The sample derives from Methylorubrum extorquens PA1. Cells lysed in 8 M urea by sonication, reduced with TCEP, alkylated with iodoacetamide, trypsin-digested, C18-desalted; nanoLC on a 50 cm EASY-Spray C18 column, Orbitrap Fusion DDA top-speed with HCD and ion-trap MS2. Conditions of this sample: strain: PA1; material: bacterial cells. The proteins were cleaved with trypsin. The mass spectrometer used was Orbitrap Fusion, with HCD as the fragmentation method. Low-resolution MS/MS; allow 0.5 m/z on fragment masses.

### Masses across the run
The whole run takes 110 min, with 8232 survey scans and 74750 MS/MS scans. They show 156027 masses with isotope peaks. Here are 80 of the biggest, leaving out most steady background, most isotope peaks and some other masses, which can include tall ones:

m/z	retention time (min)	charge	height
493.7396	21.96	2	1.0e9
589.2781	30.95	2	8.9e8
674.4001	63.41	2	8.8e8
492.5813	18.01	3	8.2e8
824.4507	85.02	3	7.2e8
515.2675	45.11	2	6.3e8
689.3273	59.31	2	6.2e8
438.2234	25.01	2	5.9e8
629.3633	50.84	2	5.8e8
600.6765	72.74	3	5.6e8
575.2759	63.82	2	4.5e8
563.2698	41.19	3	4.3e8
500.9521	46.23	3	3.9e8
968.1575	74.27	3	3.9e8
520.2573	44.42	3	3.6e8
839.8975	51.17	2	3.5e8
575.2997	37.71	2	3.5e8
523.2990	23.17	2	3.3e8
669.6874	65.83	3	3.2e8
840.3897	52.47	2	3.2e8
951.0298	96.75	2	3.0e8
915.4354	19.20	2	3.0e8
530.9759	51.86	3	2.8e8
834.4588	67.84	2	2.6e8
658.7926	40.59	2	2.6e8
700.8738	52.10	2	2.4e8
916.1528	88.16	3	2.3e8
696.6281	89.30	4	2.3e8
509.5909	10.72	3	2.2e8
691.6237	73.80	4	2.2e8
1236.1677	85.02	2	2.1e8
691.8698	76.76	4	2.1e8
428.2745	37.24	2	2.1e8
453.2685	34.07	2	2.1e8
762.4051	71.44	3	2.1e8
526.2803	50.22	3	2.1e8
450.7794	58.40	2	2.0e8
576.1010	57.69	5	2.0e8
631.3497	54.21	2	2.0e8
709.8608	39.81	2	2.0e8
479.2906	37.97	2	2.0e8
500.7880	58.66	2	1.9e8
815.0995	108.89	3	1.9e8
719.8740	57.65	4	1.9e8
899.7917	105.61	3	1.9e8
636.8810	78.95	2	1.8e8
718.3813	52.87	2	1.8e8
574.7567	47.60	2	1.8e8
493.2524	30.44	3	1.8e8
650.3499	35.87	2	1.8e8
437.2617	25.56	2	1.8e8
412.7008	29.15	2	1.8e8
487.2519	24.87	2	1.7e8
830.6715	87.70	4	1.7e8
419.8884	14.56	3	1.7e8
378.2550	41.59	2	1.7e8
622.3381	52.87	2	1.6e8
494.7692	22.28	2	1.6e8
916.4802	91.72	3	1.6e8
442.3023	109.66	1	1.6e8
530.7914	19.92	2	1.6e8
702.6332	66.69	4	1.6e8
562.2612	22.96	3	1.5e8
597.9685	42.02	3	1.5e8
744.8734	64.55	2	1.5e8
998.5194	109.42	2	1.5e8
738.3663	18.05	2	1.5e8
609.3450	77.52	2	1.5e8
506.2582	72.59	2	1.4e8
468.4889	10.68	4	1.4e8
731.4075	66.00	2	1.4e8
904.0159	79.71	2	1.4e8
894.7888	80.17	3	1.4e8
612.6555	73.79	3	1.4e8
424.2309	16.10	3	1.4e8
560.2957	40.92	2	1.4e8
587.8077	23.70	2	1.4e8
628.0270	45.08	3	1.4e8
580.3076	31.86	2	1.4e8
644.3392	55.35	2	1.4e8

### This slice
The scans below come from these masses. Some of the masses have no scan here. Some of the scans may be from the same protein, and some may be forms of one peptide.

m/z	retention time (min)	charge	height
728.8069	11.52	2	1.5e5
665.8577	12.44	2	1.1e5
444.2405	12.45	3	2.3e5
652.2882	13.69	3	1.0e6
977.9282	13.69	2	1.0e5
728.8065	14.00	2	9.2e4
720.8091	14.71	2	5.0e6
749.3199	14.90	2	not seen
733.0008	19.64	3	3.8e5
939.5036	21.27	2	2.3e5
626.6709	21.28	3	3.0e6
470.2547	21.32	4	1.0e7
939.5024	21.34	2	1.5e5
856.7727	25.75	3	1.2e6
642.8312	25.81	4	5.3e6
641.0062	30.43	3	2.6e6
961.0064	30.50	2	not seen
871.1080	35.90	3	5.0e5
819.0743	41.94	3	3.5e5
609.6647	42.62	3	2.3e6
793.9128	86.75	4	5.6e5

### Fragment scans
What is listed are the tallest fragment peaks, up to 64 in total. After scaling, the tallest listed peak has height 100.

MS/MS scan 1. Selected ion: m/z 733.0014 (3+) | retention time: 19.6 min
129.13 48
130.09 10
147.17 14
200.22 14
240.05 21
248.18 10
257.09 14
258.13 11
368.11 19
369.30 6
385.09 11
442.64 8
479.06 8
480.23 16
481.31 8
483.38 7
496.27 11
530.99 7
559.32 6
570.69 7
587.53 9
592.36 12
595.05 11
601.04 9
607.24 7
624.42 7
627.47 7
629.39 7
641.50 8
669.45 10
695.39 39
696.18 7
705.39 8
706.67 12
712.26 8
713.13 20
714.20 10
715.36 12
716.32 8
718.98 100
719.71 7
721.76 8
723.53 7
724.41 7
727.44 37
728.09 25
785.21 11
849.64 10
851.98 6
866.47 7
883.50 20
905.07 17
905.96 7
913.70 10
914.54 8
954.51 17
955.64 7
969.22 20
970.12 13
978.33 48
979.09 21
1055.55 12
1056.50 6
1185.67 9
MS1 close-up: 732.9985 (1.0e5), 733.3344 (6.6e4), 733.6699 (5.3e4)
Assignments:
147.17  y1 +K
248.18  y2 +T
480.23  y4 +TM
723.53  y6 +QD
883.50  y7 +C(+57.02)
954.51  y8 +A
1055.55  y9 +T
785.21  y14 2+
849.64  y15 2+ +E
913.70  y16 2+ +Q
978.33  y17 2+ +E
695.39  y18 3+ +K
629.39  b5
129.13  y1-H2O
705.39  y6-H2O
866.47  y7-NH3
969.22  y17-H2O 2+
483.38  b4-NH3
727.44  prec-H2O 3+
955.64  y8 isotope
1056.50  y9 isotope
Peptide call: (+43.01)-AKEQEKAGQETAC(+57.02)QDTMTK - long shot / AK(+43.01)EQEKAGQETAC(+57.02)QDTMTK - long shot / AKEQEK(+43.01)AGQETAC(+57.02)QDTMTK - long shot

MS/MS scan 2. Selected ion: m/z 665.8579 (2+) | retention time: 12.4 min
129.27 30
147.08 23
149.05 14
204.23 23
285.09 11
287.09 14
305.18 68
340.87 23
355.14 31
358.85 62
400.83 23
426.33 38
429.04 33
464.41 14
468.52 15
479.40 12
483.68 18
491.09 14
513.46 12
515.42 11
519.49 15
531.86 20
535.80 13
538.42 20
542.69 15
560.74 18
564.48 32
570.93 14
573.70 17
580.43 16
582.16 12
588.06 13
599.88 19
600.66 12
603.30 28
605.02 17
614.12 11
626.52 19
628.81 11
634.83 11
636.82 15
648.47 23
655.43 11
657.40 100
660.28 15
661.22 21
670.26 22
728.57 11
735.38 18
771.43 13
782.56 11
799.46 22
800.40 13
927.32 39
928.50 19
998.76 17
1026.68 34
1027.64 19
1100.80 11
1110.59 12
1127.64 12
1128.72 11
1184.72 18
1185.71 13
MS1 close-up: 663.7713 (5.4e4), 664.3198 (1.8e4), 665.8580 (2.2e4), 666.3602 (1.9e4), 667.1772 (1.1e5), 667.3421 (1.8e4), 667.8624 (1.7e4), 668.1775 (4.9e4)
Assignments:
147.08  y1 +K
204.23  y2 +G
305.18  y3 +T
661.22  y6 +EQV
588.06  y12 2+
670.26  b7
799.46  b8 +E
927.32  b9 +Q
1026.68  b10 +V
1127.64  b11 +T
564.48  b11 2+
1184.72  b12 +G
287.09  y3-H2O
1110.59  b11-NH3
129.27  a1 or y1-H2O
771.43  y8-H2O or a8
800.40  b8 isotope
928.50  b9 isotope
1027.64  b10 isotope
1185.71  b12 isotope
Peptide call: RLNSAGAEQVTGK - near certain

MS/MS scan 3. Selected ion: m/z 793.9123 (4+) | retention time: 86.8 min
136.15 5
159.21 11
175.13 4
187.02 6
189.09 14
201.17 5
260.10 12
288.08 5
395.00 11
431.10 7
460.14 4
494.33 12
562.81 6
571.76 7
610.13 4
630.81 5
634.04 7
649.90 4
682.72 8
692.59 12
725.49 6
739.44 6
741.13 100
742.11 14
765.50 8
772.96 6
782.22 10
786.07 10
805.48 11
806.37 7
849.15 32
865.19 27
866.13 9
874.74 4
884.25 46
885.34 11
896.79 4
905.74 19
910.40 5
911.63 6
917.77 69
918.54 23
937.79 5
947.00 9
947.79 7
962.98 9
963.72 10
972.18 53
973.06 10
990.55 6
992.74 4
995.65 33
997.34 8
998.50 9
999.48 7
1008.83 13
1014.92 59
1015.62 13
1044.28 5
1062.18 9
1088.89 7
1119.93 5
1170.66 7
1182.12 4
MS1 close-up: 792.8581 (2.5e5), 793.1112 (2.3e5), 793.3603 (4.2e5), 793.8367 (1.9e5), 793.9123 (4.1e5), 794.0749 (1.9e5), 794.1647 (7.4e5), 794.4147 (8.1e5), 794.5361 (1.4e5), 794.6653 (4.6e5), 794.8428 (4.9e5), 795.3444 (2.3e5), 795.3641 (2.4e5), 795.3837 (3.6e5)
Assignments:
175.13  y1 +R
288.08  y2 +L
910.40  y8
692.59  y12 2+
741.13  y13 2+ +P
805.48  y14 2+ +E
849.15  y15 2+ +S
905.74  y16 2+ +L
962.98  y17 2+ +D
998.50  y18 2+ +A
865.19  y23 3+
884.25  y24 3+ +G
917.77  y25 3+ +T
972.18  y26 3+ +Y
995.65  y27 3+ +A
1014.92  y28 3+ +G
189.09  b2 +MG
260.10  b3 +A
782.22  b15 2+
136.15  Y immonium
Peptide call: MGAYTGPRPFVADLSEPFLGRLPEGPELR - near certain

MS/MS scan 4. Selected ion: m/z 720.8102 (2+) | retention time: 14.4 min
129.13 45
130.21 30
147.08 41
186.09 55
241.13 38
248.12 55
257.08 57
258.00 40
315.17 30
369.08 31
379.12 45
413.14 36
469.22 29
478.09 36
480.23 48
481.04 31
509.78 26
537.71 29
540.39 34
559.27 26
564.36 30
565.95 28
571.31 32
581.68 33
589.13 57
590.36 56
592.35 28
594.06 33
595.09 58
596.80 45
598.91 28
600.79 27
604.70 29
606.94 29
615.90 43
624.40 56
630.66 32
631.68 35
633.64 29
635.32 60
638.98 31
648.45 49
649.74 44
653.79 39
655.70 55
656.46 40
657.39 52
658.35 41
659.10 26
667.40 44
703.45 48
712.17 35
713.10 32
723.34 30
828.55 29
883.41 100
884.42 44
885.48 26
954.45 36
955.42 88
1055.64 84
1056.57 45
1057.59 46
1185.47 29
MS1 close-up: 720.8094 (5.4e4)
Assignments:
147.08  y1 +K
248.12  y2 +T
379.12  y3 +M
480.23  y4 +T
595.09  y5 +D
723.34  y6 +Q
883.41  y7 +C(+57.02)
954.45  y8 +A
1055.64  y9 +T
129.13  b2 +AG
257.08  b3 +Q
369.08  b4-NH3
469.22  b5-H2O
712.17  prec-H2O 2+
884.42  y7 isotope
1056.57  y9 isotope
Peptide call: AGQETAC(+57.02)QDTMTK - near certain

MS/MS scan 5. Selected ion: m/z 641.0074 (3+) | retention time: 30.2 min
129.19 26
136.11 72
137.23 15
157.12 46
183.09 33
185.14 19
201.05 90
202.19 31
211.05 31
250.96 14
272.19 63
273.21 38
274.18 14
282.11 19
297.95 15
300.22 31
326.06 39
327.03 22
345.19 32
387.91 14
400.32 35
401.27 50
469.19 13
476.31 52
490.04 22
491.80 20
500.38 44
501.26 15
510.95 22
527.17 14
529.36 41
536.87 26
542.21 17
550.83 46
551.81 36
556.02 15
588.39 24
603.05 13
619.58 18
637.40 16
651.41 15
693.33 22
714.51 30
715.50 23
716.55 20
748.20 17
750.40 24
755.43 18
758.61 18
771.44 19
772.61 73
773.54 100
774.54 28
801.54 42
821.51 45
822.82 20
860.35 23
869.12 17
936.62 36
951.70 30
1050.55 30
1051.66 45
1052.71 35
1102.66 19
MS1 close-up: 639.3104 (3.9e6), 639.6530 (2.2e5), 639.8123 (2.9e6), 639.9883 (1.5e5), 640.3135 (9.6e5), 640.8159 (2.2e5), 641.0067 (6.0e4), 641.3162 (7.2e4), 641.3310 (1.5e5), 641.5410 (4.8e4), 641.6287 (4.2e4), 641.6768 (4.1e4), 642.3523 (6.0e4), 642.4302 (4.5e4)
Assignments:
345.19  y3 +PTK
801.54  y7
401.27  y7 2+
550.83  y10 2+ +PSD
869.12  y17 2+
185.14  b2 +AL
300.22  b3 +D
693.33  b7
750.40  b8 +G
821.51  b9 +A
129.19  y1-H2O
282.11  b3-H2O
1102.66  b12-H2O
157.12  a2
272.19  a3
Peptide call: ALDKPPAGAPSDPSTK(+43.01)PTK - long shot

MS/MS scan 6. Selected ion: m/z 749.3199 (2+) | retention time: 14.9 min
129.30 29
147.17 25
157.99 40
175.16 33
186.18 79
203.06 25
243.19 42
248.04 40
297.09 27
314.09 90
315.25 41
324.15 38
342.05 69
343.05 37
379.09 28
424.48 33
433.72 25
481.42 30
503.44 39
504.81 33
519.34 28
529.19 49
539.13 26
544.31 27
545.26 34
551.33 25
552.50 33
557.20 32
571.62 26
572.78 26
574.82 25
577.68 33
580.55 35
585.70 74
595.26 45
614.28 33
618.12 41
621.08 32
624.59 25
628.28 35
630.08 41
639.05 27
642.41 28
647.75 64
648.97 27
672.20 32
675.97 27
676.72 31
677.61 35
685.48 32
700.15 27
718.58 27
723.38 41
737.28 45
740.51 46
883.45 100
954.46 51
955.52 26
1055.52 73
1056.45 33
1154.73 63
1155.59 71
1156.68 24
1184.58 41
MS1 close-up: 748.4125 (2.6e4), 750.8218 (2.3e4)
Against scan 4, the neutral mass is about 57.02 Da heavier. Shared peaks include scan 4's y1, y5, y6, y7, y8 and y9. Moved by the same mass: that scan's b2 to 186.18, b3 to 314.09.
Assignments:
147.17  y1 +K
595.26  y5
723.38  y6 +Q
883.45  y7 +C(+57.02)
954.46  y8 +A
1055.52  y9 +T
1184.58  y10 +E
685.48  y12 2+ +GQ
186.18  b2 +(+57.02)-AG
314.09  b3 +Q
544.31  b5 +ET
519.34  y9-H2O 2+
297.09  b3-NH3
129.30  b1 or y1-H2O
740.51  prec-H2O 2+
955.52  y8 isotope
1056.45  y9 isotope
Peptide call: (+57.02)-AGQETAC(+57.02)QDTMTK - likely

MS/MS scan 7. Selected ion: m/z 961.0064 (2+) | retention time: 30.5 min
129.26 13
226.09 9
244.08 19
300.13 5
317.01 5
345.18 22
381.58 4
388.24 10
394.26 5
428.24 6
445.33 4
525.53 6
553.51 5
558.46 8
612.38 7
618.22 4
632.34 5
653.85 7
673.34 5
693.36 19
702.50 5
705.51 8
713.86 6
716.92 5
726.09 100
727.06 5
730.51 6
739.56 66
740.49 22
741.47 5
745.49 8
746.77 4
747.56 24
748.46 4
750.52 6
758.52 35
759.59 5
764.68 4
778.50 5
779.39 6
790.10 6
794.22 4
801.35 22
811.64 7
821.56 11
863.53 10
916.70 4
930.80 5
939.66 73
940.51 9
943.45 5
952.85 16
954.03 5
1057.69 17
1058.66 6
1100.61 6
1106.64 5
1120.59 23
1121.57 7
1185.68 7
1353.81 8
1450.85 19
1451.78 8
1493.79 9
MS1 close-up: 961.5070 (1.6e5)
Assignments:
345.18  y3 +PTK
801.35  y7
1100.61  y10 +PSD
1493.79  y15
747.56  y15 2+
811.64  y16 2+ +K
300.13  b3 +ALD
428.24  b4 +K
693.36  b7 +PPA
750.52  b8 +G
821.56  b9 +A
1120.59  b12 +PSD
952.85  prec-NH3 2+
1121.57  b12 isotope
Peptide call: ALDKPPAGAPSDPSTK(+43.01)PTK - toss-up

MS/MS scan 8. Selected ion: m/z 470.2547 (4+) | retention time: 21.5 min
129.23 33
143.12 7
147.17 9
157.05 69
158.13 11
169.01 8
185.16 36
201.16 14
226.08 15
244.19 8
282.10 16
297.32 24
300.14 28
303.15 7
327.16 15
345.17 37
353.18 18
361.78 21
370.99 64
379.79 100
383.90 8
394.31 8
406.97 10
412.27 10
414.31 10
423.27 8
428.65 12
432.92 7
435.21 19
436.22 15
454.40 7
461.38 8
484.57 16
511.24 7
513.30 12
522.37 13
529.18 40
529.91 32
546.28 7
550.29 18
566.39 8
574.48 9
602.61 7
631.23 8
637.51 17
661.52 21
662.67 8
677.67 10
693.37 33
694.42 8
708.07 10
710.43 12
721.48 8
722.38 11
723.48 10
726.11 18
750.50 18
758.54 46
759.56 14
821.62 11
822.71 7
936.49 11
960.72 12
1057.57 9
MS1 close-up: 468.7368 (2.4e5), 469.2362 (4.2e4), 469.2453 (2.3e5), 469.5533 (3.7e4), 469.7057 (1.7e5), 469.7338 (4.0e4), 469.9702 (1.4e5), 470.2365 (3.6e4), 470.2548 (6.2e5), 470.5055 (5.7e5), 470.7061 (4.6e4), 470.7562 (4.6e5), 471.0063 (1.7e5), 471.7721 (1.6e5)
Assignments:
147.17  y1 +K
345.17  y3 +PT
574.48  y5 +TK
661.52  y6 +S
758.54  y7 +P
379.79  y7 2+
960.72  y9 +SD
1057.57  y10 +P
529.18  y10 2+
677.67  y14 2+
726.11  y15 2+ +P
484.57  y15 3+
185.16  b2 +AL
300.14  b3 +D
693.37  b7
750.50  b8 +G
821.62  b9 +A
129.23  y1-H2O
327.16  y3-H2O
282.10  b3-H2O
157.05  a2
662.67  y6 isotope
759.56  y7 isotope
822.71  b9 isotope
Peptide call: ALDKPPAGAPSDPSTKPTK - near certain

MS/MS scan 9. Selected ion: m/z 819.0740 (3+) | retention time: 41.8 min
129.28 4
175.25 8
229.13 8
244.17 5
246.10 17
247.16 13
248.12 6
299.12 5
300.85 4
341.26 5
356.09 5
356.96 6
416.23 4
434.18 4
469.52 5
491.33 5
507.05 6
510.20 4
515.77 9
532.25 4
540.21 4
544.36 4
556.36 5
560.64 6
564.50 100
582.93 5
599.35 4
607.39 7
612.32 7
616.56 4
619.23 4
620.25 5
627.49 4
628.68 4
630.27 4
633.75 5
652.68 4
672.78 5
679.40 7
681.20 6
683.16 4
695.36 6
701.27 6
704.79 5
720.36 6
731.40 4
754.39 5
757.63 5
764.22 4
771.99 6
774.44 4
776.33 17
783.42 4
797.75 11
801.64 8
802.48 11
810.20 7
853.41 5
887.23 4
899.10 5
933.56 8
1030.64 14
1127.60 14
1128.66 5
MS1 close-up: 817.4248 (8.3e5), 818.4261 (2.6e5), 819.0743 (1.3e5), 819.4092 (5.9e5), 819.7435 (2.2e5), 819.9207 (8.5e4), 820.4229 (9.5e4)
Assignments:
244.17  y2 +PK
532.25  y5 +SNS
619.23  y6 +S
720.36  y7 +T
933.56  y10 +GGV
1030.64  y11 +P
515.77  y11 2+
1127.60  y12 +P
564.50  y12 2+
771.99  y16 2+
802.48  y8-NH3
1128.66  y12 isotope
Peptide call: (+43.01)-LNSAGAEQVTGKEPPGGVTSSNSPK - long shot

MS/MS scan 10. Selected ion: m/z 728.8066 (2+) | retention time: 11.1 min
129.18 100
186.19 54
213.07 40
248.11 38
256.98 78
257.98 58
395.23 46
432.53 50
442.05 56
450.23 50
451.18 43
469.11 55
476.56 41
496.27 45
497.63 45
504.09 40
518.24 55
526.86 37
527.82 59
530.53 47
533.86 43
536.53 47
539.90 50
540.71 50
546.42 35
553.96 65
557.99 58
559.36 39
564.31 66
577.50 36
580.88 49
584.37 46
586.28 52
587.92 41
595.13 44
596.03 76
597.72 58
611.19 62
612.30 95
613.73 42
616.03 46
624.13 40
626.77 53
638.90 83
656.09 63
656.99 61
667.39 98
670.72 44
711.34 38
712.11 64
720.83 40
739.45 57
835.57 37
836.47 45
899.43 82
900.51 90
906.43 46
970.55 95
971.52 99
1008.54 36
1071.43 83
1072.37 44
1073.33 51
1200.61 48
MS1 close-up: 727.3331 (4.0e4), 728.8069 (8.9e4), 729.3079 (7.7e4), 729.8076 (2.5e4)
Against scan 4, the neutral mass is about 15.99 Da heavier. Recurring here: that scan's b2, b3 and y2. Moved by the same mass: scan 4's y3 to 395.23, y4 to 496.27, y5 to 611.19, y6 to 739.45, y7 to 899.43.
Assignments:
248.11  y2 +TK
395.23  y3 +M(+15.99)
496.27  y4 +T
611.19  y5 +D
739.45  y6 +Q
899.43  y7 +C(+57.02)
450.23  y7 2+
970.55  y8 +A
1071.43  y9 +T
536.53  y9 2+
1200.61  y10 +E
129.18  b2 +AG
256.98  b3 +Q
1072.37  y9 isotope
Peptide call: AGQETAC(+57.02)QDTM(+15.99)TK - near certain

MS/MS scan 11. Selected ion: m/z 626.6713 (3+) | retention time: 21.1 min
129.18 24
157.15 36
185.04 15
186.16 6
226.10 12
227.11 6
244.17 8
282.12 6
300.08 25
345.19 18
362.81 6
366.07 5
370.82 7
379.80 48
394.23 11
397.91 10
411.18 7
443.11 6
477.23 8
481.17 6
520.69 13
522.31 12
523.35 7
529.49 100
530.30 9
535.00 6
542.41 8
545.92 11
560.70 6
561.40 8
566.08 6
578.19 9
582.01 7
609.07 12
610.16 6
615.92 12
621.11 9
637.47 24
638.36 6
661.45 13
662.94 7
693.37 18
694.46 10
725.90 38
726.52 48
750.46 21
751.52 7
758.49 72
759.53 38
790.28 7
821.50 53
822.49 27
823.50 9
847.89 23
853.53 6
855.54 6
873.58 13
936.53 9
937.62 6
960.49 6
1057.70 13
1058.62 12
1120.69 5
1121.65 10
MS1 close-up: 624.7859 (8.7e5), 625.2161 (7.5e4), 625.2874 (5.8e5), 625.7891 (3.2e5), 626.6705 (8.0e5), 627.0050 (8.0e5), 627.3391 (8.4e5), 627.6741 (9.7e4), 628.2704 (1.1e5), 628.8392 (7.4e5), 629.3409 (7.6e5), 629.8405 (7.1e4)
Same neutral mass as scan 8, in a different charge state and at about the same time. Shared peaks include that scan's y3, y6, y7, y7 2+, y9, y10, y10 2+ and y15 2+.
Assignments:
345.19  y3 +PTK
661.45  y6 +STK
758.49  y7 +P
379.80  y7 2+
873.58  y8 +D
960.49  y9 +S
1057.70  y10 +P
529.49  y10 2+
725.90  y15 2+
790.28  y16 2+ +K
847.89  y17 2+ +D
185.04  b2 +AL
300.08  b3 +D
693.37  b7
750.46  b8 +G
821.50  b9 +A
1120.69  b12 +PSD
560.70  b12 2+
578.19  b18 3+
129.18  y1-H2O
855.54  y8-H2O
282.12  b3-H2O
157.15  a2
621.11  prec-H2O 3+
694.46  b7 isotope
751.52  b8 isotope
759.53  y7 isotope
822.49  b9 isotope
Peptide call: ALDKPPAGAPSDPSTKPTK - near certain

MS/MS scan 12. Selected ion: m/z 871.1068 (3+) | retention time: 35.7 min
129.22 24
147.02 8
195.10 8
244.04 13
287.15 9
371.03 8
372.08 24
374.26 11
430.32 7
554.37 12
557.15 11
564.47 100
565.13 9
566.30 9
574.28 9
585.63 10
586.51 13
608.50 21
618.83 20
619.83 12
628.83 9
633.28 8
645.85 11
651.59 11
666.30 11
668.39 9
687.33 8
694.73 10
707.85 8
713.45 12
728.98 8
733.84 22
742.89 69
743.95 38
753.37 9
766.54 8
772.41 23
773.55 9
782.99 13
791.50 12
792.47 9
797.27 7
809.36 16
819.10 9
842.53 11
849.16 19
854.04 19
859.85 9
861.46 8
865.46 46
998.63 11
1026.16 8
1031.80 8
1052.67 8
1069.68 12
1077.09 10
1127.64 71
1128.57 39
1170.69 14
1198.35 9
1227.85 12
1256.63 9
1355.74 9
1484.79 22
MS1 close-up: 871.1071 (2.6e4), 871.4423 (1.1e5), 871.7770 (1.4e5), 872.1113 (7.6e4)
Assignments: no assignments
Peptide call: no peptide assigned

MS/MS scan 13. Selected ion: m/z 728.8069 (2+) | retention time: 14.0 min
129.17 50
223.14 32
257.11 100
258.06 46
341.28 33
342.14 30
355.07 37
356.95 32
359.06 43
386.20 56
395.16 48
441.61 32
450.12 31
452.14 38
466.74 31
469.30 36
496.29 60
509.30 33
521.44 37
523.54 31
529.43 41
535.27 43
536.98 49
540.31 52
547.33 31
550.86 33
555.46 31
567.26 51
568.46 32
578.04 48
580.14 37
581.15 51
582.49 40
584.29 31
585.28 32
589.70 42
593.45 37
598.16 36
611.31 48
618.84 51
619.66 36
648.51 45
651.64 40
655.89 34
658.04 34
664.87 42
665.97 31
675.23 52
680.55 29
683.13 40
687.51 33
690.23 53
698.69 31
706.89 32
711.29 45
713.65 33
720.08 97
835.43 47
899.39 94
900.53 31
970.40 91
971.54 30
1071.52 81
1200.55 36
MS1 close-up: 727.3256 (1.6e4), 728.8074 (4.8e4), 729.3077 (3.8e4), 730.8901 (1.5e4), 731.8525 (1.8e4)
Same precursor as scan 10, but 3 min later. Shared peaks include that scan's b3, y3, y4, y5, y7, y8, y9 and y10.
Assignments:
395.16  y3 +M(+15.99)TK
496.29  y4 +T
611.31  y5 +D
899.39  y7 +C(+57.02)Q
970.40  y8 +A
1071.52  y9 +T
1200.55  y10 +E
664.87  y11 2+ +Q
257.11  b3 +AGQ
386.20  b4 +E
540.31  b6-H2O
129.17  b2 or y1-H2O
720.08  prec-H2O 2+
900.53  y7 isotope
971.54  y8 isotope
Peptide call: AGQETAC(+57.02)QDTM(+15.99)TK - near certain

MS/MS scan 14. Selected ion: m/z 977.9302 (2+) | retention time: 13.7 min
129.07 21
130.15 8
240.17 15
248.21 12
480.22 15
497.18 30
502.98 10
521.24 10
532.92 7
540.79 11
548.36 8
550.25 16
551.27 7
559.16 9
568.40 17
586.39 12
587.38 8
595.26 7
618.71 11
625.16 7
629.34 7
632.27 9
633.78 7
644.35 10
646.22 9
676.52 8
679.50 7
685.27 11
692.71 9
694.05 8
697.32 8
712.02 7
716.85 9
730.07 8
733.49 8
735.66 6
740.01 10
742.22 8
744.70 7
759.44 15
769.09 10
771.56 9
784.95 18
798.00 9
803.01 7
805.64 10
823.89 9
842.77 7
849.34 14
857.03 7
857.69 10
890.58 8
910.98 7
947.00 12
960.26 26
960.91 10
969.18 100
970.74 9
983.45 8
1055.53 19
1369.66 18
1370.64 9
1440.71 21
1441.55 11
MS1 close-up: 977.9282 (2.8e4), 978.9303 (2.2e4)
Relative to scan 4, the neutral mass is about 514.24 Da heavier. Shared peaks include that scan's y2, y4, y5 and y9. Shifted by that mass: that scan's b3 to 771.56 (b7 here).
Assignments:
248.21  y2 +TK
480.22  y4 +TM
595.26  y5 +D
1055.53  y9
1369.66  y12 +GQE
685.27  y12 2+
1440.71  y13 +A
784.95  y14 2+ +K
586.39  b5
771.56  b7 +GQ
676.52  y12-H2O 2+
712.02  y13-H2O 2+
240.17  b2-H2O
497.18  b4-H2O
568.40  b5-H2O
983.45  b9-H2O
969.18  prec-H2O 2+
1370.64  y12 isotope
1441.55  y13 isotope
Peptide call: EQEKAGQETAC(+57.02)QDTMTK - near certain

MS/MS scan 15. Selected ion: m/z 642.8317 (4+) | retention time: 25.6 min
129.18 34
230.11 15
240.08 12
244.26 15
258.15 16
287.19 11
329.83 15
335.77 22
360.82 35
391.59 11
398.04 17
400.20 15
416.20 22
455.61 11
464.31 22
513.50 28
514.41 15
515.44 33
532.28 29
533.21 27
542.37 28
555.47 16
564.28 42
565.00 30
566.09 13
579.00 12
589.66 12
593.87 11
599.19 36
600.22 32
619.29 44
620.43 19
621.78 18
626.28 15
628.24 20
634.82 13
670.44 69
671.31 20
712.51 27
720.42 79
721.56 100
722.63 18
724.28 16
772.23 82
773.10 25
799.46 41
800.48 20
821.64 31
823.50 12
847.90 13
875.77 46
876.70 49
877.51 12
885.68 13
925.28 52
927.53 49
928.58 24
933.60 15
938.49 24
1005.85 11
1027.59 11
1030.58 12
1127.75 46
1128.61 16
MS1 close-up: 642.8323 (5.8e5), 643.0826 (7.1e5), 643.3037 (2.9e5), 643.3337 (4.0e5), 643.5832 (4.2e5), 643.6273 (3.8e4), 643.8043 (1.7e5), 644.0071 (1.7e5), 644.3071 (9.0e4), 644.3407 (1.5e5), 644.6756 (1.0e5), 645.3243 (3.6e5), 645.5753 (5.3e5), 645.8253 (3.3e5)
Relative to scan 2, the neutral mass is about 1237.60 Da heavier. The peaks in common include scan 2's b7, b8 and b9.
Assignments:
244.26  y2 +PK
532.28  y5 +SNS
619.29  y6 +S
720.42  y7 +T
360.82  y7 2+
933.60  y10 +GGV
1030.58  y11 +P
772.23  y16 2+
821.64  y17 2+ +V
885.68  y18 2+ +Q
542.37  b5
670.44  b7 +GA
335.77  b7 2+
799.46  b8 +E
400.20  b8 2+
927.53  b9 +Q
464.31  b9 2+
875.77  b18 2+
925.28  b19 2+ +V
129.18  a1 or y1-H2O
564.28  b11 2+ or y12 2+
712.51  b14-H2O 2+ or y15-H2O 2+
721.56  y15 2+ or b14 2+
876.70  y9 or y18-H2O 2+
1127.75  y12 or b11
620.43  y6 isotope
671.31  b7 isotope
800.48  b8 isotope
928.58  b9 isotope
Peptide call: RLNSAGAEQVTGKEPPGGVTSSNSPK - near certain

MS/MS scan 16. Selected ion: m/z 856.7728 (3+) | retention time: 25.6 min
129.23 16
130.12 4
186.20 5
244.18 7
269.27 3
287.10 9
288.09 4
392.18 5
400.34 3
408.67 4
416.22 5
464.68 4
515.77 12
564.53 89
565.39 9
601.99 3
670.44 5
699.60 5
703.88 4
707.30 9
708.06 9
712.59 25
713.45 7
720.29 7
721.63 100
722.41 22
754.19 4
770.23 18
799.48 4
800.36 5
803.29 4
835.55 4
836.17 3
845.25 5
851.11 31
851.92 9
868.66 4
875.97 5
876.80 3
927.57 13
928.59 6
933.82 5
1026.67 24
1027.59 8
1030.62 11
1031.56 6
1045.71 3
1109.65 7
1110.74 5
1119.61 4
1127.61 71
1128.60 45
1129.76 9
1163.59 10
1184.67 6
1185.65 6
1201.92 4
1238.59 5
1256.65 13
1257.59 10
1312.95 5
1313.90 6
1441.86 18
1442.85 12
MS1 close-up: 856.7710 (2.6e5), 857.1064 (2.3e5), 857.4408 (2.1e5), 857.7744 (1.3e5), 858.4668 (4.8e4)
Same neutral mass as scan 15, at another charge and at about the same time. The peaks in common include that scan's b7, b8, b8 2+, b9, y2 and y11.
Assignments:
244.18  y2 +PK
1030.62  y11
1127.61  y12 +P
1256.65  y13 +E
670.44  b7
799.48  b8 +E
400.34  b8 2+
927.57  b9 +Q
1026.67  b10 +V
1184.67  b12 +TG
770.23  b15 2+ +KEP
1119.61  b23 2+
129.23  a1 or y1-H2O
564.53  b11 2+ or y12 2+
712.59  b14-H2O 2+ or y15-H2O 2+
721.63  y15 2+ or b14 2+
1441.86  y15 or b14
851.11  prec-H2O 3+
928.59  b9 isotope
1027.59  b10 isotope
1031.56  y11 isotope
1128.60  y12 isotope
1257.59  y13 isotope
Peptide call: RLNSAGAEQVTGKEPPGGVTSSNSPK - near certain

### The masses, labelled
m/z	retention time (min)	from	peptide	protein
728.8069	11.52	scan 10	AGQETAC(+57.02)QDTM(+15.99)TK	Cell envelope biogenesis protein TolA (A0A1P8QVN2)
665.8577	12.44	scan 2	RLNSAGAEQVTGK	Cell envelope biogenesis protein TolA (A0A1P8QVN2)
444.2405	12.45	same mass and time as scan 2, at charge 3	RLNSAGAEQVTGK	Cell envelope biogenesis protein TolA (A0A1P8QVN2)
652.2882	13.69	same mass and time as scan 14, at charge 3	EQEKAGQETAC(+57.02)QDTMTK	Cell envelope biogenesis protein TolA (A0A1P8QVN2)
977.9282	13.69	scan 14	EQEKAGQETAC(+57.02)QDTMTK	Cell envelope biogenesis protein TolA (A0A1P8QVN2)
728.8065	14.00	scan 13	AGQETAC(+57.02)QDTM(+15.99)TK	Cell envelope biogenesis protein TolA (A0A1P8QVN2)
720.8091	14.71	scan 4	AGQETAC(+57.02)QDTMTK	Cell envelope biogenesis protein TolA (A0A1P8QVN2)
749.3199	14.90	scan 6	(+57.02)-AGQETAC(+57.02)QDTMTK (uncertain)	Cell envelope biogenesis protein TolA (A0A1P8QVN2), if the peptide is right
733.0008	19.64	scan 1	(+43.01)-AKEQEKAGQETAC(+57.02)QDTMTK (only a guess)	Cell envelope biogenesis protein TolA (A0A1P8QVN2), if the peptide is right
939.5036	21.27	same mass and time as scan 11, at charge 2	ALDKPPAGAPSDPSTKPTK	Cell envelope biogenesis protein TolA (A0A1P8QVN2)
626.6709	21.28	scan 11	ALDKPPAGAPSDPSTKPTK	Cell envelope biogenesis protein TolA (A0A1P8QVN2)
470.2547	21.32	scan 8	ALDKPPAGAPSDPSTKPTK	Cell envelope biogenesis protein TolA (A0A1P8QVN2)
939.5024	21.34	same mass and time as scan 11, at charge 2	ALDKPPAGAPSDPSTKPTK	Cell envelope biogenesis protein TolA (A0A1P8QVN2)
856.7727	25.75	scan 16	RLNSAGAEQVTGKEPPGGVTSSNSPK	Cell envelope biogenesis protein TolA (A0A1P8QVN2)
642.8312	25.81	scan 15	RLNSAGAEQVTGKEPPGGVTSSNSPK	Cell envelope biogenesis protein TolA (A0A1P8QVN2)
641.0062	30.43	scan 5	ALDKPPAGAPSDPSTK(+43.01)PTK (only a guess)	Cell envelope biogenesis protein TolA (A0A1P8QVN2), if the peptide is right
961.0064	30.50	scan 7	ALDKPPAGAPSDPSTK(+43.01)PTK (uncertain)	Cell envelope biogenesis protein TolA (A0A1P8QVN2), if the peptide is right
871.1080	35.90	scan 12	unknown	-
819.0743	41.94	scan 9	(+43.01)-LNSAGAEQVTGKEPPGGVTSSNSPK (only a guess)	Cell envelope biogenesis protein TolA (A0A1P8QVN2), if the peptide is right
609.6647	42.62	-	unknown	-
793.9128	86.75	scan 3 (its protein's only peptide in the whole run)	MGAYTGPRPFVADLSEPFLGRLPEGPELR	Uncharacterized protein (A0AAX3WLG6) (rests on one peptide)

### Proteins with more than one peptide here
- Scans 2, 4, 8, 10, 11, 13, 14, 15 and 16: 5 peptides of Cell envelope biogenesis protein TolA (KEC54_10485, A0A1P8QVN2, Methylorubrum extorquens). These scans cover residues 35-79 and 94-110 of its 119 residues. Scans 1, 5, 6, 7 and 9 may belong here too.